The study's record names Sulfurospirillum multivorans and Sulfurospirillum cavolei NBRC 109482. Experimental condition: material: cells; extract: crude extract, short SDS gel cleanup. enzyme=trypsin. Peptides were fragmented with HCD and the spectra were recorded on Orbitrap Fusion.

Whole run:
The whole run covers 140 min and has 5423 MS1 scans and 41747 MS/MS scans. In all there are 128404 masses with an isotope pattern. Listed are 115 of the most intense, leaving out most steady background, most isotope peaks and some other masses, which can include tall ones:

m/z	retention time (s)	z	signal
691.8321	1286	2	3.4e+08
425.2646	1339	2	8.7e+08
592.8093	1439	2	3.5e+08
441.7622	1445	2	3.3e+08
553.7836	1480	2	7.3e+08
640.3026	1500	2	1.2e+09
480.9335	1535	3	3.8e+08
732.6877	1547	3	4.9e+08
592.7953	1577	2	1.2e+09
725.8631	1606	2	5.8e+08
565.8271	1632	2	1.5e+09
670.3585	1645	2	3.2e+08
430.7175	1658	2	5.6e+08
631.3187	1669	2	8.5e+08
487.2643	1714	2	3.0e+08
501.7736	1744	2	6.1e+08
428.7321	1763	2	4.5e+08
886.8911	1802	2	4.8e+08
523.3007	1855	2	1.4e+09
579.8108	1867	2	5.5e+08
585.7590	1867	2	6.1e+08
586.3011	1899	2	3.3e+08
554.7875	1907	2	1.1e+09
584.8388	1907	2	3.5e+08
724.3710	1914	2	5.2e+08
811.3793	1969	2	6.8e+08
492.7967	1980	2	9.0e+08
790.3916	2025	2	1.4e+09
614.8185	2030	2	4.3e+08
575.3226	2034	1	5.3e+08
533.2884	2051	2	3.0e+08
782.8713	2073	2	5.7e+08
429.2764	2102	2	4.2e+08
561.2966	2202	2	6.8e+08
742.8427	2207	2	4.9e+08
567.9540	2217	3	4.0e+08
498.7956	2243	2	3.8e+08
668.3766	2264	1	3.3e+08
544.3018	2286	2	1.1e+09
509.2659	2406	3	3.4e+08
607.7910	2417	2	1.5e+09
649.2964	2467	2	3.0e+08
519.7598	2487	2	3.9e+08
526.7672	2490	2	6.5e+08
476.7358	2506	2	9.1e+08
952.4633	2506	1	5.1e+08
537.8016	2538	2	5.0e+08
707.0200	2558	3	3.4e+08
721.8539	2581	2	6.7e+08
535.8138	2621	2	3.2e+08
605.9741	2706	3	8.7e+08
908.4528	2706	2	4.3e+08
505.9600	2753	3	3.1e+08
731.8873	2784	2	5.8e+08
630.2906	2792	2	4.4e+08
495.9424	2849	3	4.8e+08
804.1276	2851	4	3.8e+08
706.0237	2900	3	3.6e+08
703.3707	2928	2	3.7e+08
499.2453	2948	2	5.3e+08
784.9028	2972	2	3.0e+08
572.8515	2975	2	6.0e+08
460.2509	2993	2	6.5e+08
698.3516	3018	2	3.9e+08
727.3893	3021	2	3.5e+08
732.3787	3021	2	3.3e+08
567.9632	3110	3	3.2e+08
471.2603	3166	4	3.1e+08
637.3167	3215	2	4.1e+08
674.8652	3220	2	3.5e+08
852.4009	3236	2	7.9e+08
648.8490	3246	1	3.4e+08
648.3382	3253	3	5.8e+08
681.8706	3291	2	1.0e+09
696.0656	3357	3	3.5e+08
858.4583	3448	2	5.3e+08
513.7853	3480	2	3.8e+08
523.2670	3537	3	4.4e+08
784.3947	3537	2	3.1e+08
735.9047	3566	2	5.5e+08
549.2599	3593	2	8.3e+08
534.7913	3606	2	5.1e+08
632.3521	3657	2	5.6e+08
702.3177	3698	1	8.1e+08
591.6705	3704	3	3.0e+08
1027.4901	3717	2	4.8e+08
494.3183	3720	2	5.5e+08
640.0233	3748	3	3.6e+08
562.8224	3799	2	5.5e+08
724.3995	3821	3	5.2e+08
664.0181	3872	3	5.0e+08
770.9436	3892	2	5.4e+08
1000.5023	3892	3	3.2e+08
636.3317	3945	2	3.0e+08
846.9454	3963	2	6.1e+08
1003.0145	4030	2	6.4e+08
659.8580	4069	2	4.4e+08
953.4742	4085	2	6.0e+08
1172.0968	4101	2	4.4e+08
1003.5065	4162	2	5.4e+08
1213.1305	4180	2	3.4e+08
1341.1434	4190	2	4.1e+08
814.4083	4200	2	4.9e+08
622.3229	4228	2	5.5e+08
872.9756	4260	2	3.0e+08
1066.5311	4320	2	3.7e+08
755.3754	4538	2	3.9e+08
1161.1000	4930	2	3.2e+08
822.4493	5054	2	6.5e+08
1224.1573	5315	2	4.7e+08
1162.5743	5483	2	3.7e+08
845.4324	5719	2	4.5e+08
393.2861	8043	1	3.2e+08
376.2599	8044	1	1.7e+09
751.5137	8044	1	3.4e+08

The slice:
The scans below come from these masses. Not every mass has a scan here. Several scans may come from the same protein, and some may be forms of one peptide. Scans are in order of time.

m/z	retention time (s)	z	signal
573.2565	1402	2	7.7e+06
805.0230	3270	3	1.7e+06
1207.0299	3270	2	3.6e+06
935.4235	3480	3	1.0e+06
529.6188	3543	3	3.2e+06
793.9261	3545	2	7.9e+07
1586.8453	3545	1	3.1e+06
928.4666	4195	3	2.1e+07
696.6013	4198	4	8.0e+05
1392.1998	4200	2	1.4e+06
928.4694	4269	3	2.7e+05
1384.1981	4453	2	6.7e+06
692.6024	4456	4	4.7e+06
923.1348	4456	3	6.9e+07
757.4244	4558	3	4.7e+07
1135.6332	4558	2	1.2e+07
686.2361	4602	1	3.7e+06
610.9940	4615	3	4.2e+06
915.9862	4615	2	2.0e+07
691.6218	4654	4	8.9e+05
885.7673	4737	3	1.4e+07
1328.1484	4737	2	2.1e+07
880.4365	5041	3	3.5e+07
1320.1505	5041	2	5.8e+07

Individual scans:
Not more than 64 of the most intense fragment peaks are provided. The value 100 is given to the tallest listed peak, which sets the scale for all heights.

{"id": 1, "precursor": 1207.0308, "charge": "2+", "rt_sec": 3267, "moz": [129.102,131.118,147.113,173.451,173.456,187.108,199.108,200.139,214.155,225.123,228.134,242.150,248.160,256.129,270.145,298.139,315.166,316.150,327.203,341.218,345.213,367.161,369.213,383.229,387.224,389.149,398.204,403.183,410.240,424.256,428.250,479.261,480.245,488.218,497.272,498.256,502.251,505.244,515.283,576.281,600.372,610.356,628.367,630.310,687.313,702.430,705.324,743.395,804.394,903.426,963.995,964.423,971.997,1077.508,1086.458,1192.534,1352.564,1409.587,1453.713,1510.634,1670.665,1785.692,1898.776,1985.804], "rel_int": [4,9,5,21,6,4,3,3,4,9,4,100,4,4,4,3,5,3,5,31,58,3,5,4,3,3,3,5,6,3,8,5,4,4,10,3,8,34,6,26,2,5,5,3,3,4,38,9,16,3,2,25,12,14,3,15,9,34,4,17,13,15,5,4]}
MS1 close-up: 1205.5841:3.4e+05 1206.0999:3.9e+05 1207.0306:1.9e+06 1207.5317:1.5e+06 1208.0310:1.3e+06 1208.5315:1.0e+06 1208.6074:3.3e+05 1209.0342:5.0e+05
Peak assignments:
147.113 → y1
248.160 → y2
345.213 → y3
505.244 → y4
576.281 → y5
705.324 → y6
804.394 → y7
964.423 → y8
1077.508 → y9
1192.534 → y10
1352.564 → y11
1409.587 → y12
1510.634 → y13
1670.665 → y14
1785.692 → y15
1898.776 → y16
1985.804 → y17
1086.458 → y19^2
242.150 → b2
341.218 → b3
428.250 → b4
515.283 → b5
628.367 → b6
743.395 → b7
903.426 → b8
129.102 → y1-H2O
327.203 → y3-H2O
488.218 → y4-NH3
687.313 → y6-H2O
225.123 → b2-NH3
410.240 → b4-H2O
497.272 → b5-H2O
498.256 → b5-NH3
610.356 → b6-H2O
214.155 → a2
600.372 → a6
187.108 → int VS
199.108 → int PT
200.139 → int QV-CO
228.134 → int QV
298.139 → int SLD-H2O
315.166 → int QVS
316.150 → int SLD
387.224 → int VSSL
389.149 → int LDC(+57.02)
403.183 → int SSLD
Best candidate: IQVSSLDC(+57.02)TGC(+57.02)DLC(+57.02)VEAC(+57.02)PTK
Assignment confidence: 99%
Source protein: Pyruvate-ferredoxin/flavodoxin oxidoreductase (por, A0AA86AQI5)

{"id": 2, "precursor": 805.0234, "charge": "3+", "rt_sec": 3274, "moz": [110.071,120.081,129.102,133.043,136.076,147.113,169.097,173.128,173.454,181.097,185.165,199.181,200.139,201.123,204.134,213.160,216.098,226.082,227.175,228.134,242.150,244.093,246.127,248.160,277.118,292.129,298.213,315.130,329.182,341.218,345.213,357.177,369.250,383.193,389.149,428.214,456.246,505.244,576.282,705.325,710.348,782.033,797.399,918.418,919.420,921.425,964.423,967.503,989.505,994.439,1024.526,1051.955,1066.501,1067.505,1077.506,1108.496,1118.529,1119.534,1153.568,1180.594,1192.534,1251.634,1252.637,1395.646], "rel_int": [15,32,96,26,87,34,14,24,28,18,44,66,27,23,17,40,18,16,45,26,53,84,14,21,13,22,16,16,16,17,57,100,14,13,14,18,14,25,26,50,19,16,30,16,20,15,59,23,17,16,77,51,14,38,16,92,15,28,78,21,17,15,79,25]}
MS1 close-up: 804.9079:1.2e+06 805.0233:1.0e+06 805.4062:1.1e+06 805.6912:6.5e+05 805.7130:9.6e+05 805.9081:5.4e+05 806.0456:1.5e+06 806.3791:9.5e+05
The same neutral mass as scan 1, at another charge and at about the same time. Recurring here: scan 1's y2, y3, y4, y5, y6, y8, y9 and y10.
Peak assignments:
147.113 → y1
248.160 → y2
345.213 → y3
505.244 → y4
576.282 → y5
705.325 → y6
964.423 → y8
1077.506 → y9
1192.534 → y10
242.150 → b2
341.218 → b3
129.102 → y1-H2O
133.043 → imm. C(cam)
Best candidate: IQVSSLDC(+57.02)TGC(+57.02)DLC(+57.02)VEAC(+57.02)PTK
Assignment confidence: 99%
Source protein: Pyruvate-ferredoxin/flavodoxin oxidoreductase (por, A0AA86AQI5)
Another precursor seems to contribute: NEIVEGGIYMQVTR, 2+, precursor 804.91. Ions: b2 244.093, b3 357.177, b4 456.246, y6 797.399, y8 967.503, y9 1024.526, y10 1153.568, y11 1252.637

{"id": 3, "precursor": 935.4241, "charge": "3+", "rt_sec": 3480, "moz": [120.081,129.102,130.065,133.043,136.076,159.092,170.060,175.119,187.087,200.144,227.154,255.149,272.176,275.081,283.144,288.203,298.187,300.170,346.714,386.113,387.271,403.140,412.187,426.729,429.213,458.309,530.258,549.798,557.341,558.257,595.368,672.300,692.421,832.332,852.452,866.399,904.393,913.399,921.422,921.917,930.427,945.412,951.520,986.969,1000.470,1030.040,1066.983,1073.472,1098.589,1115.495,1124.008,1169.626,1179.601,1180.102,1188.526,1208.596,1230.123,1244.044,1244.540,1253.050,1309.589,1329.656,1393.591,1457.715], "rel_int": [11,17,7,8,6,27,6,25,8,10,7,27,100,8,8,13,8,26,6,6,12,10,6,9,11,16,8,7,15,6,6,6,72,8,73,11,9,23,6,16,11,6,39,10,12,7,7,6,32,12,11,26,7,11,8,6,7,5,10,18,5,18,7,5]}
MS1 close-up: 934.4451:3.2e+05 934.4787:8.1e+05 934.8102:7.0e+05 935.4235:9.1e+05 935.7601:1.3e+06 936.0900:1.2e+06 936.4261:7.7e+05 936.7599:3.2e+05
Peak assignments:
175.119 → y1
288.203 → y2
387.271 → y3
458.309 → y4
595.368 → y5
298.187 → y5^2
692.421 → y6
346.714 → y6^2
852.452 → y7
426.729 → y7^2
951.520 → y8
1098.589 → y9
549.798 → y9^2
1169.626 → y10
1329.656 → y11
1457.715 → y12
866.399 → y14^2
930.427 → y15^2
986.969 → y16^2
1066.983 → y17^2
1124.008 → y18^2
1188.526 → y19^2
1253.050 → y20^2
1309.589 → y21^2
300.170 → b2
429.213 → b3
558.257 → b4
672.300 → b5
832.332 → b6
945.412 → b7
1073.472 → b8
921.917 → y15-NH3^2
1115.495 → y18-NH3^2
1244.044 → y20-H2O^2
1244.540 → y20-NH3^2
272.176 → a2
530.258 → a4
275.081 → int NC(+57.02)
403.140 → int QC(+57.02)N
120.081 → imm. F
133.043 → imm. C(cam)
159.092 → imm. W
Best candidate: WIEENC(+57.02)IQC(+57.02)NQC(+57.02)AFVC(+57.02)PHAVIR
Assignment confidence: 99%
Source protein: Pyruvate-ferredoxin/flavodoxin oxidoreductase (por, A0AA86AQI5)

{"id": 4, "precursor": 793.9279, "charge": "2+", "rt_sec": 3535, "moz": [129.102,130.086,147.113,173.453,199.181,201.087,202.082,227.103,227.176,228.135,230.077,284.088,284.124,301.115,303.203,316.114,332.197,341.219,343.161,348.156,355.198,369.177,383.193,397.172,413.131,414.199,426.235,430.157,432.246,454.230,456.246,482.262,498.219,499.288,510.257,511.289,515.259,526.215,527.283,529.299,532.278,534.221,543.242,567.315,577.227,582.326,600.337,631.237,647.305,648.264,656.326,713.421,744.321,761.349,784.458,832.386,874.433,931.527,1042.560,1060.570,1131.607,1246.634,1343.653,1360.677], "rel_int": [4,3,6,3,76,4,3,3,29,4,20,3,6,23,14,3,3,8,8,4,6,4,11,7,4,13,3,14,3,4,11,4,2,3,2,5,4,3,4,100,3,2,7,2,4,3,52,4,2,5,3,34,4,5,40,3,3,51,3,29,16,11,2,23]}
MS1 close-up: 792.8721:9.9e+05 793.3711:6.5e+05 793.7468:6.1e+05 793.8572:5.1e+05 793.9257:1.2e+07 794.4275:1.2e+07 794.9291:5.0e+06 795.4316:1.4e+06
Peak assignments:
147.113 → y1
303.203 → y3
432.246 → y4
529.299 → y5
600.337 → y6
713.421 → y7
784.458 → y8
931.527 → y9
1060.570 → y10
1131.607 → y11
1246.634 → y12
1360.677 → y13
227.176 → b2
341.219 → b3
456.246 → b4
527.283 → b5
656.326 → b6
874.433 → b8
129.102 → y1-H2O
130.086 → y1-NH3
511.289 → y5-H2O
582.326 → y6-H2O
1042.560 → y10-H2O
1343.653 → y13-NH3
510.257 → b5-NH3
199.181 → a2
499.288 → a5
201.087 → int AE
202.082 → int ND-CO
227.103 → int PE
228.135 → int IN
230.077 → int ND
284.124 → int PEG
301.115 → int NDA
316.114 → int DAE
332.197 → int FAL
343.161 → int IND
348.156 → int AEF
383.193 → int PEGV
414.199 → int INDA
430.157 → int NDAE
Best candidate: LINDAEFALAPEGVK
Assignment confidence: 99%
Source protein: Pyruvate-ferredoxin/flavodoxin oxidoreductase (por, A0AA86AQI5)

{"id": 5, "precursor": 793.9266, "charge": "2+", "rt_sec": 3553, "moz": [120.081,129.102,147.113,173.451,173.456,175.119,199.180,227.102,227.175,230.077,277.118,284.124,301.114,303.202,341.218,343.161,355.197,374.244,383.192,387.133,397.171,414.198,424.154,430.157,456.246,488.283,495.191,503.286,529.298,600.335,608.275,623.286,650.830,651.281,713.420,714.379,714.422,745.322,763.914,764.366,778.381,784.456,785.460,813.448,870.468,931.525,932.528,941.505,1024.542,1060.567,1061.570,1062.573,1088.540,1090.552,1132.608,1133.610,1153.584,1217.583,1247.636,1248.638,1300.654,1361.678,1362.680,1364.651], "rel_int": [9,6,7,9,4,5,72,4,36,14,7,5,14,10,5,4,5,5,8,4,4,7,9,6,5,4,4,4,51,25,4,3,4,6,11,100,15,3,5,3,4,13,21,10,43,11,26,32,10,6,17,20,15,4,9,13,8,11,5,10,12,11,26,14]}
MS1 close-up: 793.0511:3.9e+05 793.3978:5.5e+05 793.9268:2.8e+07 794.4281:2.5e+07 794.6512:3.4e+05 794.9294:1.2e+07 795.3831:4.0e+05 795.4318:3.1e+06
The same precursor as scan 4 and at about the same time. Shared peaks include scan 4's y1, y3, y5, y6, y7, y8, y9 and y10.
Peak assignments:
147.113 → y1
303.202 → y3
529.298 → y5
600.335 → y6
713.420 → y7
784.456 → y8
931.525 → y9
1060.567 → y10
227.175 → b2
341.218 → b3
456.246 → b4
129.102 → y1-H2O
199.180 → a2
284.124 → int PEG
301.114 → int NDA
343.161 → int IND
383.192 → int PEGV
414.198 → int INDA
430.157 → int NDAE
120.081 → imm. F
Best candidate: LINDAEFALAPEGVK
Assignment confidence: 99%
Source protein: Pyruvate-ferredoxin/flavodoxin oxidoreductase (por, A0AA86AQI5)

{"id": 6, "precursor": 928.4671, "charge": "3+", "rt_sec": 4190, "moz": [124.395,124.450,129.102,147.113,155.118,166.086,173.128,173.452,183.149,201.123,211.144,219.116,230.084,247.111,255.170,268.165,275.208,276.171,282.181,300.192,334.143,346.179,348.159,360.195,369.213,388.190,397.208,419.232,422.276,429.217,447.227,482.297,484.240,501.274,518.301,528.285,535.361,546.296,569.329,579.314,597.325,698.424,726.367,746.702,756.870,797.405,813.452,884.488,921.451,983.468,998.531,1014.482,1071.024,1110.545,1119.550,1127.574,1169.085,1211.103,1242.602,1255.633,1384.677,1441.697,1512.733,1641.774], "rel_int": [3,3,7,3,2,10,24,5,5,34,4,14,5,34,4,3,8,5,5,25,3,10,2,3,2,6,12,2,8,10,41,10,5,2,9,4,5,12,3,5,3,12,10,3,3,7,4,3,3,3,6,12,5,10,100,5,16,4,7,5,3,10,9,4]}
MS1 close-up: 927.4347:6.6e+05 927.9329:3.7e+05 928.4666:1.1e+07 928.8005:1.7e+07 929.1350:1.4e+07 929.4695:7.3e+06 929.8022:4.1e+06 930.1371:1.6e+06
Peak assignments:
147.113 → y1
275.208 → y2
422.276 → y3
535.361 → y4
698.424 → y5
884.488 → y7
998.531 → y8
1127.574 → y9
1255.633 → y10
1384.677 → y11
1441.697 → y12
1512.733 → y13
756.870 → y13^2
1641.774 → y14
921.451 → y16^2
1014.482 → y18^2
1071.024 → y19^2
1119.550 → y20^2
1169.085 → y21^2
1242.602 → y22^2
201.123 → b2
300.192 → b3
447.227 → b4
546.296 → b5
813.452 → b8
129.102 → y1-H2O
1110.545 → y9-NH3
282.181 → b3-H2O
429.217 → b4-H2O
482.297 → b5-CH4SO
528.285 → b5-H2O
173.128 → a2
419.232 → a4
518.301 → a5
183.149 → int PL-CO
211.144 → int PL
219.116 → int VM(+15.99)-CO
247.111 → int VM(+15.99)
268.165 → int PLG
276.171 → int FK
346.179 → int VM(+15.99)V
360.195 → int LVM(+15.99)
397.208 → int PLGE
484.240 → int PLGES
597.325 → int PLGESL
Best candidate: SLVM(+15.99)VPLGESLEAGEQENADYLFKK
Assignment confidence: 99%
Source protein: Pyruvate-ferredoxin/flavodoxin oxidoreductase (por, A0AA86AQI5)

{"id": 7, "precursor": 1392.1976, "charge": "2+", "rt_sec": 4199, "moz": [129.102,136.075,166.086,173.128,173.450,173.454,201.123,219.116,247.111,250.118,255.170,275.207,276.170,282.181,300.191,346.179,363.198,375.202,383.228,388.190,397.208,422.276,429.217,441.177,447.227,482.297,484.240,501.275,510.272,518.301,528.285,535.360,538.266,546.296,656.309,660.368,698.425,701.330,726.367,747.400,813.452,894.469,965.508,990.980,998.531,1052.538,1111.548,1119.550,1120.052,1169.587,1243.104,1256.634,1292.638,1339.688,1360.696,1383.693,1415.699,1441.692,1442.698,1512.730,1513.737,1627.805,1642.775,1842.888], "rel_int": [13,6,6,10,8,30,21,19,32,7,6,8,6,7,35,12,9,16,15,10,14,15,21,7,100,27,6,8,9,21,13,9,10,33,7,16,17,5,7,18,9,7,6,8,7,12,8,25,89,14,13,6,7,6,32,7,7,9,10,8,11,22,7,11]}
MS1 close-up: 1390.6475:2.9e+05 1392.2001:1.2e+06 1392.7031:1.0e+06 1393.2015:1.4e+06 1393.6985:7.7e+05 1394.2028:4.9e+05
The same neutral mass as scan 6, at another charge and at about the same time. The peaks in common include scan 6's y2, y3, y4, y5, y8, y12, y13 and y20^2.
Peak assignments:
275.207 → y2
422.276 → y3
535.360 → y4
698.425 → y5
998.531 → y8
1441.692 → y12
1512.730 → y13
1119.550 → y20^2
201.123 → b2
300.191 → b3
447.227 → b4
546.296 → b5
813.452 → b8
129.102 → y1-H2O
282.181 → b3-H2O
383.228 → b4-CH4SO
429.217 → b4-H2O
482.297 → b5-CH4SO
528.285 → b5-H2O
173.128 → a2
518.301 → a5
1383.693 → prec-NH3^2
346.179 → int VM(+15.99)V
397.208 → int PLGE
484.240 → int PLGES
136.075 → imm. Y
1442.698 → y12 M+1
1513.737 → y13 M+1
Best candidate: SLVM(+15.99)VPLGESLEAGEQENADYLFKK
Assignment confidence: 99%
Source protein: Pyruvate-ferredoxin/flavodoxin oxidoreductase (por, A0AA86AQI5)

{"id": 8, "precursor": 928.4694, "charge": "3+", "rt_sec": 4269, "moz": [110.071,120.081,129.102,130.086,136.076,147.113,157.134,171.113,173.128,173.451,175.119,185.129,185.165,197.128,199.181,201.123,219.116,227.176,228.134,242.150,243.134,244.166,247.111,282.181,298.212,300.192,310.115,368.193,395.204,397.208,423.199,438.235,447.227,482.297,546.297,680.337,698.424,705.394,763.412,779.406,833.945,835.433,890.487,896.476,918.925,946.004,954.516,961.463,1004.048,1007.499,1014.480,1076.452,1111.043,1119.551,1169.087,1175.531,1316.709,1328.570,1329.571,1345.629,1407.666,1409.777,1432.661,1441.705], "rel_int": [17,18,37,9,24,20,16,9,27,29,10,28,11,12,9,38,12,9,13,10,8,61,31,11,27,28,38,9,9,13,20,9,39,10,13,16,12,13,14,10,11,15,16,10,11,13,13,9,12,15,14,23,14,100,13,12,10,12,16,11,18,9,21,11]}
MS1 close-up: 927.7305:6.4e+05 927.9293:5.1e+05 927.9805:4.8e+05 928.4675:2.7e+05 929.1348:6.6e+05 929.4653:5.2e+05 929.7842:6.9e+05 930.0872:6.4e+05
Same neutral mass as scan 7, in a different charge state. Shared peaks include that scan's b2, b3, b4, b5, y5, y12 and y20^2.
Peak assignments:
147.113 → y1
698.424 → y5
1441.705 → y12
1014.480 → y18^2
1119.551 → y20^2
1169.087 → y21^2
201.123 → b2
300.192 → b3
447.227 → b4
546.297 → b5
129.102 → y1-H2O
130.086 → y1-NH3
1111.043 → y20-NH3^2
282.181 → b3-H2O
482.297 → b5-CH4SO
173.128 → a2
397.208 → int PLGE
120.081 → imm. F
136.076 → imm. Y
Best candidate: SLVM(+15.99)VPLGESLEAGEQENADYLFKK
Assignment confidence: 90%
Source protein: Pyruvate-ferredoxin/flavodoxin oxidoreductase (por, A0AA86AQI5)

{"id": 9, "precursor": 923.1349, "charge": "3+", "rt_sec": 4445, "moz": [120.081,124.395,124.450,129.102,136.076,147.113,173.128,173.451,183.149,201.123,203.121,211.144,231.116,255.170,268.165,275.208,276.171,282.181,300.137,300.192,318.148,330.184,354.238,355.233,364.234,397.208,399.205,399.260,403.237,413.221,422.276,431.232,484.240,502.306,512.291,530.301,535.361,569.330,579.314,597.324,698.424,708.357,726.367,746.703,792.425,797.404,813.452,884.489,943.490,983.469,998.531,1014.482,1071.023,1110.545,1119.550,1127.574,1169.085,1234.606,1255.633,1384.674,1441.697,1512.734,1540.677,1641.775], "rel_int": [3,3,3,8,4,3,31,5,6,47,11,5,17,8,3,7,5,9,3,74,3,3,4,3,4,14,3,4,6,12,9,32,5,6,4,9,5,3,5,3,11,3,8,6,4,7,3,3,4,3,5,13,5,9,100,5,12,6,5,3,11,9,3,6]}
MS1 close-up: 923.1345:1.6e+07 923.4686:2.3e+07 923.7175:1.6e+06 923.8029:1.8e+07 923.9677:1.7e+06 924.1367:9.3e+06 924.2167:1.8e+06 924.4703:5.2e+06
Relative to scan 6, this peptide measures about 16.00 Da lighter. Recurring here: scan 6's y10, y11, y12, y14, y18^2, y19^2, y20^2 and y21^2. Shifted by that mass, divided by the ion's charge: scan 6's b4 to 431.232, b5 to 530.301, y22^2 to 1234.606.
Peak assignments:
147.113 → y1
275.208 → y2
422.276 → y3
535.361 → y4
698.424 → y5
813.452 → y6
884.489 → y7
998.531 → y8
1127.574 → y9
1255.633 → y10
1384.674 → y11
1441.697 → y12
1641.775 → y14
1014.482 → y18^2
1071.023 → y19^2
1119.550 → y20^2
1169.085 → y21^2
1234.606 → y22^2
201.123 → b2
300.192 → b3
431.232 → b4
530.301 → b5
129.102 → y1-H2O
1110.545 → y9-NH3
282.181 → b3-H2O
413.221 → b4-H2O
512.291 → b5-H2O
173.128 → a2
403.237 → a4
502.306 → a5
183.149 → int PL-CO
203.121 → int VM-CO
211.144 → int PL
231.116 → int VM
268.165 → int PLG
276.171 → int FK
330.184 → int VMV
397.208 → int PLGE
484.240 → int PLGES
597.324 → int PLGESL
120.081 → imm. F
136.076 → imm. Y
Best candidate: SLVMVPLGESLEAGEQENADYLFKK
Assignment confidence: 99%
Source protein: Pyruvate-ferredoxin/flavodoxin oxidoreductase (por, A0AA86AQI5)

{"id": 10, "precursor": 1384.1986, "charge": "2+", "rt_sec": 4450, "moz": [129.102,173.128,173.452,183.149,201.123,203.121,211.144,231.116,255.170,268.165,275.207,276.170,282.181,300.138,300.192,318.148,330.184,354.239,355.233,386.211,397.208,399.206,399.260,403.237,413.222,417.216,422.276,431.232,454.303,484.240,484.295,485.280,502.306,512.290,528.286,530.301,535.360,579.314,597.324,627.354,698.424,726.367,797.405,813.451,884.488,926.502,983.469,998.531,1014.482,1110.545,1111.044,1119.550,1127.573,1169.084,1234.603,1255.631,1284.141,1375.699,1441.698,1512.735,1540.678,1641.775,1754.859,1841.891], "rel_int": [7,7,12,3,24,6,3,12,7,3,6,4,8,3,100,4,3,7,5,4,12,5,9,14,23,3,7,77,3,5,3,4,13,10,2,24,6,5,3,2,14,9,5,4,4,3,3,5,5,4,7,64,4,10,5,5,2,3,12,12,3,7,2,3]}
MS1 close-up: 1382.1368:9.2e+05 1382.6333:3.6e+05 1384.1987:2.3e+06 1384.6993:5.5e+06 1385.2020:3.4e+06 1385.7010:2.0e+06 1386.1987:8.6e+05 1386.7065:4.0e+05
The same neutral mass as scan 9, in a different charge state and at about the same time. The peaks in common include scan 9's y9, y10, y12, y14, y18^2, y20^2, y21^2 and y22^2.
Peak assignments:
275.207 → y2
422.276 → y3
535.360 → y4
698.424 → y5
813.451 → y6
884.488 → y7
998.531 → y8
1127.573 → y9
1255.631 → y10
1441.698 → y12
1641.775 → y14
1754.859 → y15
1841.891 → y16
1014.482 → y18^2
1119.550 → y20^2
1169.084 → y21^2
1234.603 → y22^2
1284.141 → y23^2
201.123 → b2
300.192 → b3
431.232 → b4
530.301 → b5
627.354 → b6
926.502 → b9
129.102 → y1-H2O
1110.545 → y9-NH3
1111.044 → y20-NH3^2
282.181 → b3-H2O
413.222 → b4-H2O
512.290 → b5-H2O
173.128 → a2
403.237 → a4
502.306 → a5
183.149 → int PL-CO
203.121 → int VM-CO
211.144 → int PL
231.116 → int VM
268.165 → int PLG
276.170 → int FK
330.184 → int VMV
397.208 → int PLGE
484.240 → int PLGES
597.324 → int PLGESL
Best candidate: SLVMVPLGESLEAGEQENADYLFKK
Assignment confidence: 99%
Source protein: Pyruvate-ferredoxin/flavodoxin oxidoreductase (por, A0AA86AQI5)

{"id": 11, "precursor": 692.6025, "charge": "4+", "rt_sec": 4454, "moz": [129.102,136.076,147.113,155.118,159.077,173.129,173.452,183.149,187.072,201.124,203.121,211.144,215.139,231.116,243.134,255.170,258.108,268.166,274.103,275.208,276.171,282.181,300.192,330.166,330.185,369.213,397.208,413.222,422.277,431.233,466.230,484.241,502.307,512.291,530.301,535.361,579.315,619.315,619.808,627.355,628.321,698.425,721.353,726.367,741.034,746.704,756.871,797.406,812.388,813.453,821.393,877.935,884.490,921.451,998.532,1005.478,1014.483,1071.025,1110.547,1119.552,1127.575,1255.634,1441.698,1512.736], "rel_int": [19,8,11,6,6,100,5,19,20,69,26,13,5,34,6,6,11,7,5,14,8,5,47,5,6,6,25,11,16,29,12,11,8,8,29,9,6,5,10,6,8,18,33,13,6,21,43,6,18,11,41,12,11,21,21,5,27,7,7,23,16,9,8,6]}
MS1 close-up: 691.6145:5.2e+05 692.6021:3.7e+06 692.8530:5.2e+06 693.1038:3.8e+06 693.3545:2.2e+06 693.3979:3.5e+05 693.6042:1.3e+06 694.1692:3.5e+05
Same neutral mass as scan 10, at another charge and at about the same time. Recurring here: that scan's y6, y7, y8, y9, y10, y12, y18^2 and y20^2.
Peak assignments:
147.113 → y1
275.208 → y2
422.277 → y3
535.361 → y4
698.425 → y5
813.453 → y6
884.490 → y7
998.532 → y8
1127.575 → y9
1255.634 → y10
628.321 → y10^2
1441.698 → y12
721.353 → y12^2
756.871 → y13^2
821.393 → y14^2
877.935 → y15^2
921.451 → y16^2
1014.483 → y18^2
1071.025 → y19^2
1119.552 → y20^2
746.704 → y20^3
201.124 → b2
300.192 → b3
431.233 → b4
530.301 → b5
627.355 → b6
129.102 → y1-H2O
1110.547 → y9-NH3
619.315 → y10-H2O^2
619.808 → y10-NH3^2
812.388 → y14-H2O^2
1005.478 → y18-H2O^2
282.181 → b3-H2O
413.222 → b4-H2O
512.291 → b5-H2O
173.129 → a2
502.307 → a5
159.077 → int GE-CO
183.149 → int PL-CO
187.072 → int GE
203.121 → int VM-CO
211.144 → int PL
215.139 → int LE-CO
231.116 → int VM
243.134 → int LE
258.108 → int EQ
268.166 → int PLG
274.103 → int GES
276.171 → int FK
330.166 → int ESL
330.185 → int VMV
397.208 → int PLGE
484.241 → int PLGES
136.076 → imm. Y
Best candidate: SLVMVPLGESLEAGEQENADYLFKK
Assignment confidence: 99%
Source protein: Pyruvate-ferredoxin/flavodoxin oxidoreductase (por, A0AA86AQI5)

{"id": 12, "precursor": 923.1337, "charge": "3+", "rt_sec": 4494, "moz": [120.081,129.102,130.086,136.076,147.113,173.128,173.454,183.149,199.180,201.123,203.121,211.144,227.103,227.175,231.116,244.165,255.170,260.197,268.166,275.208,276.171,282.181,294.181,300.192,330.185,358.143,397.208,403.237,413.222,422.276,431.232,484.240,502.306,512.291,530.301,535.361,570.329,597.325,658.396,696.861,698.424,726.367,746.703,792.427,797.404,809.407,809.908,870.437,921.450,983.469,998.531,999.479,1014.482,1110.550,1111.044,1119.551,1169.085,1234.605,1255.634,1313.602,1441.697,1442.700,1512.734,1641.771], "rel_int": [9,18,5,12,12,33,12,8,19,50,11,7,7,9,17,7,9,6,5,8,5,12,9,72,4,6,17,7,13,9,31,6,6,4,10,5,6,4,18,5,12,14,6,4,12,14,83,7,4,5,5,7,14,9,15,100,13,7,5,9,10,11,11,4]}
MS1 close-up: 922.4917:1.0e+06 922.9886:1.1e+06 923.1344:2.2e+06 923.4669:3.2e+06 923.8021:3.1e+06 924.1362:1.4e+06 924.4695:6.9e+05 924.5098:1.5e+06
The same neutral mass as scan 11, at another charge. Shared peaks include that scan's y4, y5, y8, y10, y12, y16^2, y18^2 and y20^2.
Peak assignments:
147.113 → y1
275.208 → y2
422.276 → y3
535.361 → y4
698.424 → y5
998.531 → y8
1255.634 → y10
1441.697 → y12
1641.771 → y14
921.450 → y16^2
1014.482 → y18^2
1119.551 → y20^2
1169.085 → y21^2
1234.605 → y22^2
201.123 → b2
300.192 → b3
431.232 → b4
530.301 → b5
129.102 → y1-H2O
130.086 → y1-NH3
1110.550 → y9-NH3
1111.044 → y20-NH3^2
282.181 → b3-H2O
413.222 → b4-H2O
512.291 → b5-H2O
173.128 → a2
403.237 → a4
502.306 → a5
183.149 → int PL-CO
203.121 → int VM-CO
211.144 → int PL
231.116 → int VM
268.166 → int PLG
276.171 → int FK
330.185 → int VMV
397.208 → int PLGE
484.240 → int PLGES
597.325 → int PLGESL
120.081 → imm. F
136.076 → imm. Y
1442.700 → y12 M+1
Best candidate: SLVMVPLGESLEAGEQENADYLFKK
Assignment confidence: 99%
Source protein: Pyruvate-ferredoxin/flavodoxin oxidoreductase (por, A0AA86AQI5)

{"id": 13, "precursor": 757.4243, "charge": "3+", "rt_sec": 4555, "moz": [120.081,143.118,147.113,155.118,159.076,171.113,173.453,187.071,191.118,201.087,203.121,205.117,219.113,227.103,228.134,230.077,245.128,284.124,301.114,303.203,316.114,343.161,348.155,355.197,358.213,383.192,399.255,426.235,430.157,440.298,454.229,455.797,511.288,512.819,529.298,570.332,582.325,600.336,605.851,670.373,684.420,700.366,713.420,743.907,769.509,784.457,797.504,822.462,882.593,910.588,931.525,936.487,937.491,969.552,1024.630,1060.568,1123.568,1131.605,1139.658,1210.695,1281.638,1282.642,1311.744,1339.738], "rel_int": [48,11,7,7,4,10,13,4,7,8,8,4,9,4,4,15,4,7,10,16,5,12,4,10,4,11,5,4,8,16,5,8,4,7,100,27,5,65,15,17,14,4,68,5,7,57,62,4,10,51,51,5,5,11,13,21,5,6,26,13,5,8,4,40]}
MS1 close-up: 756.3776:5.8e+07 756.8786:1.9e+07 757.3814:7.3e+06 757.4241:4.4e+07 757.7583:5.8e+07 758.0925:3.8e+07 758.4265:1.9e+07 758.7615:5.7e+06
Relative to scan 4, this peptide measures about 683.41 Da heavier. The peaks in common include that scan's y3, y5, y6, y7, y8, y9, y10 and y11. Moved by the same mass: scan 4's b2 to 910.588 (b8 here), b3 to 1024.630 (b9 here), b4 to 1139.658 (b10 here), b5 to 1210.695 (b11 here), b6 to 1339.738 (b12 here).
Peak assignments:
147.113 → y1
303.203 → y3
529.298 → y5
600.336 → y6
713.420 → y7
784.457 → y8
931.525 → y9
1060.568 → y10
1131.605 → y11
171.113 → b2
440.298 → b4
684.420 → b6
797.504 → b7
399.255 → b7^2
910.588 → b8
455.797 → b8^2
1024.630 → b9
512.819 → b9^2
1139.658 → b10
570.332 → b10^2
1210.695 → b11
605.851 → b11^2
1339.738 → b12
670.373 → b12^2
743.907 → b13^2
511.288 → y5-H2O
582.325 → y6-H2O
143.118 → a2
769.509 → a7
882.593 → a8
1311.744 → a12
159.076 → int DA-CO
187.071 → int DA
191.118 → int FA-CO
201.087 → int AE
219.113 → int FA
227.103 → int PE
228.134 → int IN
230.077 → int ND
245.128 → int PF
284.124 → int PEG
301.114 → int NDA
316.114 → int DAE
343.161 → int IND
348.155 → int AEF
358.213 → int PFL
383.192 → int PEGV
430.157 → int NDAE
700.366 → int PFLIND
120.081 → imm. F
Best candidate: AVIRPFLINDAEFALAPEGVK
Assignment confidence: 99%
Source protein: Pyruvate-ferredoxin/flavodoxin oxidoreductase (por, A0AA86AQI5)

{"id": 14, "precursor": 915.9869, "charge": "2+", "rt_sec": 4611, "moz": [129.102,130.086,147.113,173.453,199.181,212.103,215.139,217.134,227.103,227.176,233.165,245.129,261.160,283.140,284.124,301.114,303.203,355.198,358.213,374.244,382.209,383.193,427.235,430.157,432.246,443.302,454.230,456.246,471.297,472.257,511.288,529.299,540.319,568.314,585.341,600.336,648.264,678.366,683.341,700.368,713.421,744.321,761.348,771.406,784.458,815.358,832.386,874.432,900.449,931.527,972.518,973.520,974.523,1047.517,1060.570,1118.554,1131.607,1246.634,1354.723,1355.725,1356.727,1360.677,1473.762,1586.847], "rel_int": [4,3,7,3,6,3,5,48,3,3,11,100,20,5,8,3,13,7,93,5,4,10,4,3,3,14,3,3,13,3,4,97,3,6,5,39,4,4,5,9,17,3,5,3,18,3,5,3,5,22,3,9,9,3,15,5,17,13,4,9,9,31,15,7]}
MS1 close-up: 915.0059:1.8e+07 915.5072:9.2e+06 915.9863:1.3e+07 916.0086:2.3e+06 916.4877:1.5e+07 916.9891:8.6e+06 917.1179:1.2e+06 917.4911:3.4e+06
Relative to scan 4, this peptide measures about 244.12 Da heavier. Recurring here: scan 4's y6, y7, y8, y9, y10, y11, y12 and y13. Moved by the same mass: that scan's b2 to 471.297 (b4 here), b3 to 585.341 (b5 here), b4 to 700.368 (b6 here), b5 to 771.406 (b7 here), b6 to 900.449 (b8 here).
Peak assignments:
147.113 → y1
303.203 → y3
432.246 → y4
529.299 → y5
600.336 → y6
713.421 → y7
784.458 → y8
931.527 → y9
1060.570 → y10
1131.607 → y11
1246.634 → y12
1360.677 → y13
1473.762 → y14
1586.847 → y15
245.129 → b2
358.213 → b3
471.297 → b4
585.341 → b5
700.368 → b6
771.406 → b7
900.449 → b8
1047.517 → b9
1118.554 → b10
129.102 → y1-H2O
130.086 → y1-NH3
511.288 → y5-H2O
568.314 → b5-NH3
683.341 → b6-NH3
217.134 → a2
443.302 → a4
199.181 → int LI-CO
227.103 → int PE
227.176 → int LI
233.165 → int FL-CO
261.160 → int FL
284.124 → int PEG
301.114 → int NDA
374.244 → int FLI
383.193 → int PEGV
430.157 → int NDAE
456.246 → int LIND
Best candidate: PFLINDAEFALAPEGVK
Assignment confidence: 99%
Source protein: Pyruvate-ferredoxin/flavodoxin oxidoreductase (por, A0AA86AQI5)

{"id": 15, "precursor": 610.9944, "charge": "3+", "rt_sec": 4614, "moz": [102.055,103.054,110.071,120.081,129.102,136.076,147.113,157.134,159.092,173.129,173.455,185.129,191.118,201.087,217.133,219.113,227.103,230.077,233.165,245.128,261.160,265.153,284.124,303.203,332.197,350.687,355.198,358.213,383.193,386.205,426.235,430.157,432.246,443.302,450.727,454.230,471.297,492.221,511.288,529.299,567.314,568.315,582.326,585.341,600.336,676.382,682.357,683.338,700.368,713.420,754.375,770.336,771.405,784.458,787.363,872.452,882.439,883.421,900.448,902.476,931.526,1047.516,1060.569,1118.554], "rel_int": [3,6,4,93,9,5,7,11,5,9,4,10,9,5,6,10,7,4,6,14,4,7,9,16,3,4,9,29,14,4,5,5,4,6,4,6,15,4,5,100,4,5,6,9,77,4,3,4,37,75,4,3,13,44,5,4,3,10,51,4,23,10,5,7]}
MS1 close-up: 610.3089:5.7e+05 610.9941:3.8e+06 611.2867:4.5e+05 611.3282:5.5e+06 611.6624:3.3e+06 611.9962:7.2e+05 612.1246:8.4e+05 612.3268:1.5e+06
Same neutral mass as scan 14, at another charge and at about the same time. The peaks in common include that scan's y3, y4, y5, y6, y7, y8, y9 and y10.
Peak assignments:
147.113 → y1
303.203 → y3
432.246 → y4
529.299 → y5
265.153 → y5^2
600.336 → y6
713.420 → y7
784.458 → y8
931.526 → y9
1060.569 → y10
245.128 → b2
358.213 → b3
471.297 → b4
585.341 → b5
700.368 → b6
771.405 → b7
900.448 → b8
1047.516 → b9
1118.554 → b10
129.102 → y1-H2O
511.288 → y5-H2O
582.326 → y6-H2O
568.315 → b5-NH3
682.357 → b6-H2O
683.338 → b6-NH3
754.375 → b7-NH3
882.439 → b8-H2O
883.421 → b8-NH3
217.133 → a2
443.302 → a4
872.452 → a8
157.134 → int AL-CO
185.129 → int AL
191.118 → int FA-CO
201.087 → int AE
219.113 → int FA
227.103 → int PE
230.077 → int ND
233.165 → int FL-CO
261.160 → int FL
284.124 → int PEG
332.197 → int FAL
383.193 → int PEGV
430.157 → int NDAE
102.055 → imm. E
120.081 → imm. F
Best candidate: PFLINDAEFALAPEGVK
Assignment confidence: 99%
Source protein: Pyruvate-ferredoxin/flavodoxin oxidoreductase (por, A0AA86AQI5)

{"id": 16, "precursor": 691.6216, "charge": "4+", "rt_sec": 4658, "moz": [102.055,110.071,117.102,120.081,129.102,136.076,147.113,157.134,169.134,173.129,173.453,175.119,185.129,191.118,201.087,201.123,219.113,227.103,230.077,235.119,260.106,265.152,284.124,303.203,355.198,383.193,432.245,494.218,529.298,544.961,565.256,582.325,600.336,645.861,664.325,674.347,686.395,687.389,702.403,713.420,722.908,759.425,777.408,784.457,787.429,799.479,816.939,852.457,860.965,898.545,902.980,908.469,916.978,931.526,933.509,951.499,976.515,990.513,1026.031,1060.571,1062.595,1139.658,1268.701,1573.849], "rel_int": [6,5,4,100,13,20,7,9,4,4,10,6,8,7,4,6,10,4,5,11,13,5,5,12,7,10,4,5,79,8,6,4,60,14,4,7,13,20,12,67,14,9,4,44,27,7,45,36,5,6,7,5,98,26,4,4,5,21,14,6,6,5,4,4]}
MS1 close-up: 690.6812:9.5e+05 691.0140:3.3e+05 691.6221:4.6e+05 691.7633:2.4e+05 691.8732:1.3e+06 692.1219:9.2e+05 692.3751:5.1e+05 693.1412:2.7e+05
Relative to scan 13, the neutral mass is about 493.21 Da heavier. The peaks in common include that scan's y1, y3, y5, y6, y7, y8, y9 and y10. Moved by the same mass, divided by the ion's charge: that scan's b2 to 664.325 (b6 here), b4 to 933.509 (b8 here), b7^2 to 645.861 (b11^2 here), b8^2 to 702.403 (b12^2 here), b9^2 to 759.425 (b13^2 here).
Peak assignments:
147.113 → y1
303.203 → y3
432.245 → y4
529.298 → y5
265.152 → y5^2
600.336 → y6
713.420 → y7
784.457 → y8
931.526 → y9
1060.571 → y10
260.106 → b2
494.218 → b4
565.256 → b5
664.325 → b6
777.408 → b7
933.509 → b8
645.861 → b11^2
702.403 → b12^2
759.425 → b13^2
816.939 → b14^2
544.961 → b14^3
852.457 → b15^2
916.978 → b16^2
990.513 → b17^2
1026.031 → b18^2
129.102 → y1-H2O
582.325 → y6-H2O
908.469 → b16-NH3^2
157.134 → int AL-CO
185.129 → int AL
191.118 → int FA-CO
201.087 → int AE
219.113 → int FA
227.103 → int PE
230.077 → int ND
235.119 → int PH
284.124 → int PEG
383.193 → int PEGV
102.055 → imm. E
110.071 → imm. H
120.081 → imm. F
Best candidate: VC(+57.02)PHAVIRPFLINDAEFALAPEGVK
Assignment confidence: 99%
Source protein: Pyruvate-ferredoxin/flavodoxin oxidoreductase (por, A0AA86AQI5)

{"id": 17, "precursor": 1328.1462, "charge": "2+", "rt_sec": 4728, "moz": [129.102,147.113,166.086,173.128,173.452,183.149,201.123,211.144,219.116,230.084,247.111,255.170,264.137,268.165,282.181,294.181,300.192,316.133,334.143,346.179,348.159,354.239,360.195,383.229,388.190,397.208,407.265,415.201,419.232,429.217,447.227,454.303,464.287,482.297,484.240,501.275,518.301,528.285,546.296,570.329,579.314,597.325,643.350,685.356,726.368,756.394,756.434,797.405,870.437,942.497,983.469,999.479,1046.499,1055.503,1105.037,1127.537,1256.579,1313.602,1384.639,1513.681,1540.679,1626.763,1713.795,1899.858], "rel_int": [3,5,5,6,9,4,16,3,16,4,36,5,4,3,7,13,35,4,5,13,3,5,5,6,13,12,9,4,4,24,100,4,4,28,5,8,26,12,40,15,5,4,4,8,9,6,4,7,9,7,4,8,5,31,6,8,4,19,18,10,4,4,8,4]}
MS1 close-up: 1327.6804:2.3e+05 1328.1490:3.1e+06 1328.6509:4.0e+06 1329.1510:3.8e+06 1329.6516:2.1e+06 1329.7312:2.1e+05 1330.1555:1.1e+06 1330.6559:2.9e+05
Relative to scan 6, the neutral mass is about 128.10 Da lighter. Shared peaks include scan 6's b2, b3, b4, b5 and y1. Moved by the same mass: that scan's y3 to 294.181 (y2 here), y4 to 407.265 (y3 here), y5 to 570.329 (y4 here), y7 to 756.394 (y6 here), y8 to 870.437 (y7 here).
Peak assignments:
147.113 → y1
294.181 → y2
407.265 → y3
570.329 → y4
685.356 → y5
756.394 → y6
870.437 → y7
999.479 → y8
1127.537 → y9
1256.579 → y10
1313.602 → y11
1384.639 → y12
1513.681 → y13
1626.763 → y14
1713.795 → y15
1899.858 → y17
1055.503 → y19^2
1105.037 → y20^2
201.123 → b2
300.192 → b3
447.227 → b4
546.296 → b5
643.350 → b6
756.434 → b7
942.497 → b9
129.102 → y1-H2O
1046.499 → y19-H2O^2
282.181 → b3-H2O
383.229 → b4-CH4SO
429.217 → b4-H2O
482.297 → b5-CH4SO
528.285 → b5-H2O
173.128 → a2
419.232 → a4
518.301 → a5
183.149 → int PL-CO
211.144 → int PL
219.116 → int VM(+15.99)-CO
247.111 → int VM(+15.99)
268.165 → int PLG
346.179 → int VM(+15.99)V
360.195 → int LVM(+15.99)
397.208 → int PLGE
484.240 → int PLGES
597.325 → int PLGESL
Best candidate: SLVM(+15.99)VPLGESLEAGEQENADYLFK
Assignment confidence: 99%
Source protein: Pyruvate-ferredoxin/flavodoxin oxidoreductase (por, A0AA86AQI5)

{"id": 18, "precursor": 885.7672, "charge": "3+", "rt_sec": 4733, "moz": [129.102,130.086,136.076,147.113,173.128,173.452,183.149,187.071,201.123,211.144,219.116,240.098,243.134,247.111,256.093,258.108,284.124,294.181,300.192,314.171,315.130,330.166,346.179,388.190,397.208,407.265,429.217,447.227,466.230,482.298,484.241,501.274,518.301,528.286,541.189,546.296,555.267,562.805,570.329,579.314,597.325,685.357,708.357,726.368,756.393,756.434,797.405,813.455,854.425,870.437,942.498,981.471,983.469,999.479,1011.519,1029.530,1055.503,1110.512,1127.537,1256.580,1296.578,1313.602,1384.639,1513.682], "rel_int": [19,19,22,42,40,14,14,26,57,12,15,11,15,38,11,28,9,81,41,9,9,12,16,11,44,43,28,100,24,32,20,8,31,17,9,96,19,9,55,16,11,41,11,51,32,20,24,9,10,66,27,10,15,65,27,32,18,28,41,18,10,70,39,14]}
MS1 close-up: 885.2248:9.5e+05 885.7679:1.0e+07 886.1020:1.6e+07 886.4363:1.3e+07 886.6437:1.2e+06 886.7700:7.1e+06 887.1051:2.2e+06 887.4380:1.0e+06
The same neutral mass as scan 17, in a different charge state and at about the same time. Recurring here: that scan's y7, y8, y9, y10, y11, y12, y13 and y19^2.
Peak assignments:
147.113 → y1
294.181 → y2
407.265 → y3
570.329 → y4
685.357 → y5
756.393 → y6
870.437 → y7
999.479 → y8
1127.537 → y9
1256.580 → y10
1313.602 → y11
1384.639 → y12
1513.682 → y13
1055.503 → y19^2
201.123 → b2
300.192 → b3
447.227 → b4
546.296 → b5
756.434 → b7
813.455 → b8
942.498 → b9
1029.530 → b10
129.102 → y1-H2O
130.086 → y1-NH3
981.471 → y8-H2O
1110.512 → y9-NH3
555.267 → y9-H2O^2
1296.578 → y11-NH3
429.217 → b4-H2O
482.298 → b5-CH4SO
528.286 → b5-H2O
1011.519 → b10-H2O
173.128 → a2
518.301 → a5
183.149 → int PL-CO
187.071 → int GE
211.144 → int PL
219.116 → int VM(+15.99)-CO
240.098 → int EQ-H2O
243.134 → int LE
247.111 → int VM(+15.99)
258.108 → int EQ
314.171 → int LEA
315.130 → int GEQ
330.166 → int ESL
346.179 → int VM(+15.99)V
397.208 → int PLGE
484.241 → int PLGES
597.325 → int PLGESL
136.076 → imm. Y
Best candidate: SLVM(+15.99)VPLGESLEAGEQENADYLFK
Assignment confidence: 99%
Source protein: Pyruvate-ferredoxin/flavodoxin oxidoreductase (por, A0AA86AQI5)

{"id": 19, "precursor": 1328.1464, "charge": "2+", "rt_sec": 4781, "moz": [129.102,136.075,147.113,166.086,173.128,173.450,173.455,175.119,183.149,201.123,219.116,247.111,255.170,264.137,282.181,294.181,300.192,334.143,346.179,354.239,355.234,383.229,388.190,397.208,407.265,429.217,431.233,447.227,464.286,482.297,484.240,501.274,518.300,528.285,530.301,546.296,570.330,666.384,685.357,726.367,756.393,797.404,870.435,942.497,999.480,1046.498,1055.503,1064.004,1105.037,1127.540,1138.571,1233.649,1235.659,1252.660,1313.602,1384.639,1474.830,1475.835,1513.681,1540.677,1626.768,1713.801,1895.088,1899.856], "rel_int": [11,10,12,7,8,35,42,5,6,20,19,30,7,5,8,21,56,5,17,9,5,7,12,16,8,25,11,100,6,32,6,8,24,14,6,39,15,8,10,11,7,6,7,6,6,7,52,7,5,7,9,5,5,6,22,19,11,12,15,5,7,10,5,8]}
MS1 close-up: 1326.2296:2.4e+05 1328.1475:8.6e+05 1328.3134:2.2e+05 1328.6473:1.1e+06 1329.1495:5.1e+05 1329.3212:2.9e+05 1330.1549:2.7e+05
The same precursor as scan 17. The peaks in common include scan 17's y11, y12, y13, y14, y15, y17, y19^2 and y20^2.
Peak assignments:
147.113 → y1
294.181 → y2
407.265 → y3
570.330 → y4
685.357 → y5
756.393 → y6
870.435 → y7
999.480 → y8
1127.540 → y9
1313.602 → y11
1384.639 → y12
1513.681 → y13
1626.768 → y14
1713.801 → y15
1899.856 → y17
1055.503 → y19^2
1105.037 → y20^2
201.123 → b2
300.192 → b3
447.227 → b4
546.296 → b5
942.497 → b9
129.102 → y1-H2O
1046.498 → y19-H2O^2
282.181 → b3-H2O
383.229 → b4-CH4SO
429.217 → b4-H2O
482.297 → b5-CH4SO
528.285 → b5-H2O
173.128 → a2
518.300 → a5
219.116 → int VM(+15.99)-CO
247.111 → int VM(+15.99)
346.179 → int VM(+15.99)V
397.208 → int PLGE
484.240 → int PLGES
136.075 → imm. Y
Best candidate: SLVM(+15.99)VPLGESLEAGEQENADYLFK
Assignment confidence: 99%
Source protein: Pyruvate-ferredoxin/flavodoxin oxidoreductase (por, A0AA86AQI5)

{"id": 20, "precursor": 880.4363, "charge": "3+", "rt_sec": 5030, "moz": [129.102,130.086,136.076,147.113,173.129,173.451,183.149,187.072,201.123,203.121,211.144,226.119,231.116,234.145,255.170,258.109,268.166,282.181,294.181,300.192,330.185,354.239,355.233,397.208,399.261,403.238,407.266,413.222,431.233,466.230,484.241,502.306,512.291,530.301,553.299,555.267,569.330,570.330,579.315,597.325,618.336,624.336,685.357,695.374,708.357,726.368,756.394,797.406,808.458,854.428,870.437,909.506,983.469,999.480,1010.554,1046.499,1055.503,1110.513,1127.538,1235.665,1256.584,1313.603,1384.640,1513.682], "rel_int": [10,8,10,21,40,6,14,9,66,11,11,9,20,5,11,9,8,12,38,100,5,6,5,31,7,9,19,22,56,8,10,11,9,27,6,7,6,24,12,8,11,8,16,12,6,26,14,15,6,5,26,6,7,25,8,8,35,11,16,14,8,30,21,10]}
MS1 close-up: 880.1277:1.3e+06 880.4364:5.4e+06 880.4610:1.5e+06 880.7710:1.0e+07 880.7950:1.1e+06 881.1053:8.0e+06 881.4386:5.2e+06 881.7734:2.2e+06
Relative to scan 17, this peptide measures about 15.99 Da lighter. The peaks in common include that scan's y7, y8, y9, y10, y11, y12, y13 and y19^2. Moved by the same mass: that scan's b4 to 431.233, b5 to 530.301.
Peak assignments:
147.113 → y1
294.181 → y2
407.266 → y3
570.330 → y4
685.357 → y5
756.394 → y6
870.437 → y7
999.480 → y8
1127.538 → y9
1256.584 → y10
1313.603 → y11
1384.640 → y12
1513.682 → y13
1055.503 → y19^2
201.123 → b2
300.192 → b3
431.233 → b4
530.301 → b5
129.102 → y1-H2O
130.086 → y1-NH3
553.299 → y4-NH3
1110.513 → y9-NH3
555.267 → y9-H2O^2
1046.499 → y19-H2O^2
282.181 → b3-H2O
413.222 → b4-H2O
512.291 → b5-H2O
173.129 → a2
403.238 → a4
502.306 → a5
183.149 → int PL-CO
187.072 → int GE
203.121 → int VM-CO
211.144 → int PL
231.116 → int VM
258.109 → int EQ
268.166 → int PLG
330.185 → int VMV
397.208 → int PLGE
484.241 → int PLGES
597.325 → int PLGESL
136.076 → imm. Y
Best candidate: SLVMVPLGESLEAGEQENADYLFK
Assignment confidence: 99%
Source protein: Pyruvate-ferredoxin/flavodoxin oxidoreductase (por, A0AA86AQI5)
Another precursor seems to contribute: ESFEGALLLNTDLPQTTLAAGYVSK, 3+, precursor 880.13. Ions: y2 234.145, y6 624.336, y7 695.374, y8 808.458, y9 909.506, y10 1010.554, y12 1235.665

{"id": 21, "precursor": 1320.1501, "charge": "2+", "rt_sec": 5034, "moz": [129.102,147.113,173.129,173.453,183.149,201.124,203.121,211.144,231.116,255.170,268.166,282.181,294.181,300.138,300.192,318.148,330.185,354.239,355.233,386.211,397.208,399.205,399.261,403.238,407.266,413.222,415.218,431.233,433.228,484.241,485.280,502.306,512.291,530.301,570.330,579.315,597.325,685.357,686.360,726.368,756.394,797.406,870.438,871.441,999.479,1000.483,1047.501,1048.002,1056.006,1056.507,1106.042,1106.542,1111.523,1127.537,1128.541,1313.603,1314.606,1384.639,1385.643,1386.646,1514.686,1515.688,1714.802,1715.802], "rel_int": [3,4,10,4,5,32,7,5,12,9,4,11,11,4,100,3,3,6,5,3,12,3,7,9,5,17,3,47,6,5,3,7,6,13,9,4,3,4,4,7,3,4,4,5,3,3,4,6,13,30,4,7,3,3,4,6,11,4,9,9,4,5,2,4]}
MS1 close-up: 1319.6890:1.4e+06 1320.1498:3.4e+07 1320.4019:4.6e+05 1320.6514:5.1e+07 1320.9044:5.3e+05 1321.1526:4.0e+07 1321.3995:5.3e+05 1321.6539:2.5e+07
Same neutral mass as scan 20, in a different charge state and at about the same time. Shared peaks include scan 20's y4, y5, y6, y7, y8, y9, y11 and y12.
Peak assignments:
147.113 → y1
294.181 → y2
407.266 → y3
570.330 → y4
685.357 → y5
756.394 → y6
870.438 → y7
999.479 → y8
1127.537 → y9
1313.603 → y11
1384.639 → y12
201.124 → b2
300.192 → b3
431.233 → b4
530.301 → b5
129.102 → y1-H2O
282.181 → b3-H2O
413.222 → b4-H2O
512.291 → b5-H2O
173.129 → a2
403.238 → a4
502.306 → a5
183.149 → int PL-CO
203.121 → int VM-CO
211.144 → int PL
231.116 → int VM
268.166 → int PLG
330.185 → int VMV
397.208 → int PLGE
484.241 → int PLGES
597.325 → int PLGESL
1000.483 → y8 M+1
1128.541 → y9 M+1
Best candidate: SLVMVPLGESLEAGEQENADYLFK
Assignment confidence: 99%
Source protein: Pyruvate-ferredoxin/flavodoxin oxidoreductase (por, A0AA86AQI5)

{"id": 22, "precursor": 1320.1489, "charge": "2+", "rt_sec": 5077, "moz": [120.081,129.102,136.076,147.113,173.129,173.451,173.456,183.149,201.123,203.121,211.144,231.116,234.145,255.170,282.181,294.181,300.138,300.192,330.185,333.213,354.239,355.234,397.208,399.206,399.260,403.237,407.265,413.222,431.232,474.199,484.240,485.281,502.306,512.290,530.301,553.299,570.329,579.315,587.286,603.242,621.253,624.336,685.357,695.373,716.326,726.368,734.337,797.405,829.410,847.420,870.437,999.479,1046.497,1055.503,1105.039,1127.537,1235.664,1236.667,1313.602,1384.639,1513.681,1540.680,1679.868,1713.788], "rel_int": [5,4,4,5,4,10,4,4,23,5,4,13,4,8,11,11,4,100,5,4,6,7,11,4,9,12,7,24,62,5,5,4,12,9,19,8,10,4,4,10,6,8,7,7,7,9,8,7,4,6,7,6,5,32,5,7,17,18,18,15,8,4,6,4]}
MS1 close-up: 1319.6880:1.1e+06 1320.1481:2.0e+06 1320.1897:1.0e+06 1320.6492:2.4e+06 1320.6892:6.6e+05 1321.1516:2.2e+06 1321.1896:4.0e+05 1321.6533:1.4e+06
The same precursor as scan 21. Recurring here: scan 21's y3, y4, y5, y7, y8, y9, y11 and y12.
Peak assignments:
147.113 → y1
294.181 → y2
407.265 → y3
570.329 → y4
685.357 → y5
870.437 → y7
999.479 → y8
1127.537 → y9
1313.602 → y11
1384.639 → y12
1513.681 → y13
1713.788 → y15
1055.503 → y19^2
1105.039 → y20^2
201.123 → b2
300.192 → b3
431.232 → b4
530.301 → b5
129.102 → y1-H2O
553.299 → y4-NH3
1046.497 → y19-H2O^2
282.181 → b3-H2O
413.222 → b4-H2O
512.290 → b5-H2O
173.129 → a2
403.237 → a4
502.306 → a5
183.149 → int PL-CO
203.121 → int VM-CO
211.144 → int PL
231.116 → int VM
330.185 → int VMV
397.208 → int PLGE
484.240 → int PLGES
120.081 → imm. F
136.076 → imm. Y
Best candidate: SLVMVPLGESLEAGEQENADYLFK
Assignment confidence: 99%
Source protein: Pyruvate-ferredoxin/flavodoxin oxidoreductase (por, A0AA86AQI5)

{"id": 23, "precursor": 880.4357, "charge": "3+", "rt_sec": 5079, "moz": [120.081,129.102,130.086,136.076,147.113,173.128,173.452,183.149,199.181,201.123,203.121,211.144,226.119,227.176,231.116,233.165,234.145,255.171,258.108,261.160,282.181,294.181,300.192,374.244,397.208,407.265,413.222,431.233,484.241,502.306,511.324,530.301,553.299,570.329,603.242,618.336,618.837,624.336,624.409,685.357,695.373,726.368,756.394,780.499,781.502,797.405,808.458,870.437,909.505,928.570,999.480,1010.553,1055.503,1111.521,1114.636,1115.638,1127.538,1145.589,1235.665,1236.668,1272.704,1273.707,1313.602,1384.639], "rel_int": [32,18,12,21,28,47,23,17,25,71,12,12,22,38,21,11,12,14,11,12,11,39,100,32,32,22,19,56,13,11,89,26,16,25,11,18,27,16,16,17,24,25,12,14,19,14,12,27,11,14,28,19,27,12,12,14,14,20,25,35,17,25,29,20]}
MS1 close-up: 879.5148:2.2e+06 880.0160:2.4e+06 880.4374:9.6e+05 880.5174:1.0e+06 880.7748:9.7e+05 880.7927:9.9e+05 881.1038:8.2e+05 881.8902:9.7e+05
The same neutral mass as scan 21, at another charge. The peaks in common include scan 21's y4, y5, y6, y7, y8, y9, y11 and y12.
Peak assignments:
147.113 → y1
294.181 → y2
407.265 → y3
570.329 → y4
685.357 → y5
756.394 → y6
870.437 → y7
999.480 → y8
1127.538 → y9
1313.602 → y11
1384.639 → y12
1055.503 → y19^2
201.123 → b2
300.192 → b3
431.233 → b4
530.301 → b5
129.102 → y1-H2O
130.086 → y1-NH3
553.299 → y4-NH3
282.181 → b3-H2O
413.222 → b4-H2O
173.128 → a2
502.306 → a5
183.149 → int PL-CO
203.121 → int VM-CO
211.144 → int PL
231.116 → int VM
233.165 → int LF-CO
258.108 → int EQ
261.160 → int LF
397.208 → int PLGE
484.241 → int PLGES
120.081 → imm. F
136.076 → imm. Y
Best candidate: SLVMVPLGESLEAGEQENADYLFK
Assignment confidence: 99%
Source protein: Pyruvate-ferredoxin/flavodoxin oxidoreductase (por, A0AA86AQI5)
Another precursor seems to contribute: IIFLSADAFGVLPPVAK, 2+, precursor 879.51. Ions: b2 227.176, b3 374.244, y5 511.324, y6 624.409, y8 780.499

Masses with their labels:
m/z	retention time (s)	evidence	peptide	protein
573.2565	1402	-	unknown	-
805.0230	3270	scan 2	IQVSSLDC(+57.02)TGC(+57.02)DLC(+57.02)VEAC(+57.02)PTK	por
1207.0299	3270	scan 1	IQVSSLDC(+57.02)TGC(+57.02)DLC(+57.02)VEAC(+57.02)PTK	por
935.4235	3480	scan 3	WIEENC(+57.02)IQC(+57.02)NQC(+57.02)AFVC(+57.02)PHAVIR	por
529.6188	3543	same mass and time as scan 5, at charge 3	LINDAEFALAPEGVK	por
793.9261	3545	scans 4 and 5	LINDAEFALAPEGVK	por
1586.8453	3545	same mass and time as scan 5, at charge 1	LINDAEFALAPEGVK	por
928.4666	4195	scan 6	SLVM(+15.99)VPLGESLEAGEQENADYLFKK	por
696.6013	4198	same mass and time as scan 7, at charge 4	SLVM(+15.99)VPLGESLEAGEQENADYLFKK	por
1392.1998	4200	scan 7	SLVM(+15.99)VPLGESLEAGEQENADYLFKK	por
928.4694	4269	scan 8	SLVM(+15.99)VPLGESLEAGEQENADYLFKK	por
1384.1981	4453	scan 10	SLVMVPLGESLEAGEQENADYLFKK	por
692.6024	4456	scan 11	SLVMVPLGESLEAGEQENADYLFKK	por
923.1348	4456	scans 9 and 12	SLVMVPLGESLEAGEQENADYLFKK	por
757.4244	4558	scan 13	AVIRPFLINDAEFALAPEGVK	por
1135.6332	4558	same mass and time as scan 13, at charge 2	AVIRPFLINDAEFALAPEGVK	por
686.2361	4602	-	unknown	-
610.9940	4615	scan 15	PFLINDAEFALAPEGVK	por
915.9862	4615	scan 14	PFLINDAEFALAPEGVK	por
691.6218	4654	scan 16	VC(+57.02)PHAVIRPFLINDAEFALAPEGVK	por
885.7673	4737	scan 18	SLVM(+15.99)VPLGESLEAGEQENADYLFK	por
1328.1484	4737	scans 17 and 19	SLVM(+15.99)VPLGESLEAGEQENADYLFK	por
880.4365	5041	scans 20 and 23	SLVMVPLGESLEAGEQENADYLFK	por
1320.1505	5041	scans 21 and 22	SLVMVPLGESLEAGEQENADYLFK	por

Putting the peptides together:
- Scans 1, 2, 3, 4, 5, 6, 7, 8, 9, 10, 11, 12, 13, 14, 15, 16, 17, 18, 19, 20, 21, 22 and 23: 8 peptides of Pyruvate-ferredoxin/flavodoxin oxidoreductase (por, A0AA86AQI5). These scans cover residues 688-726, 744-764 and 767-791 of its 1187 residues.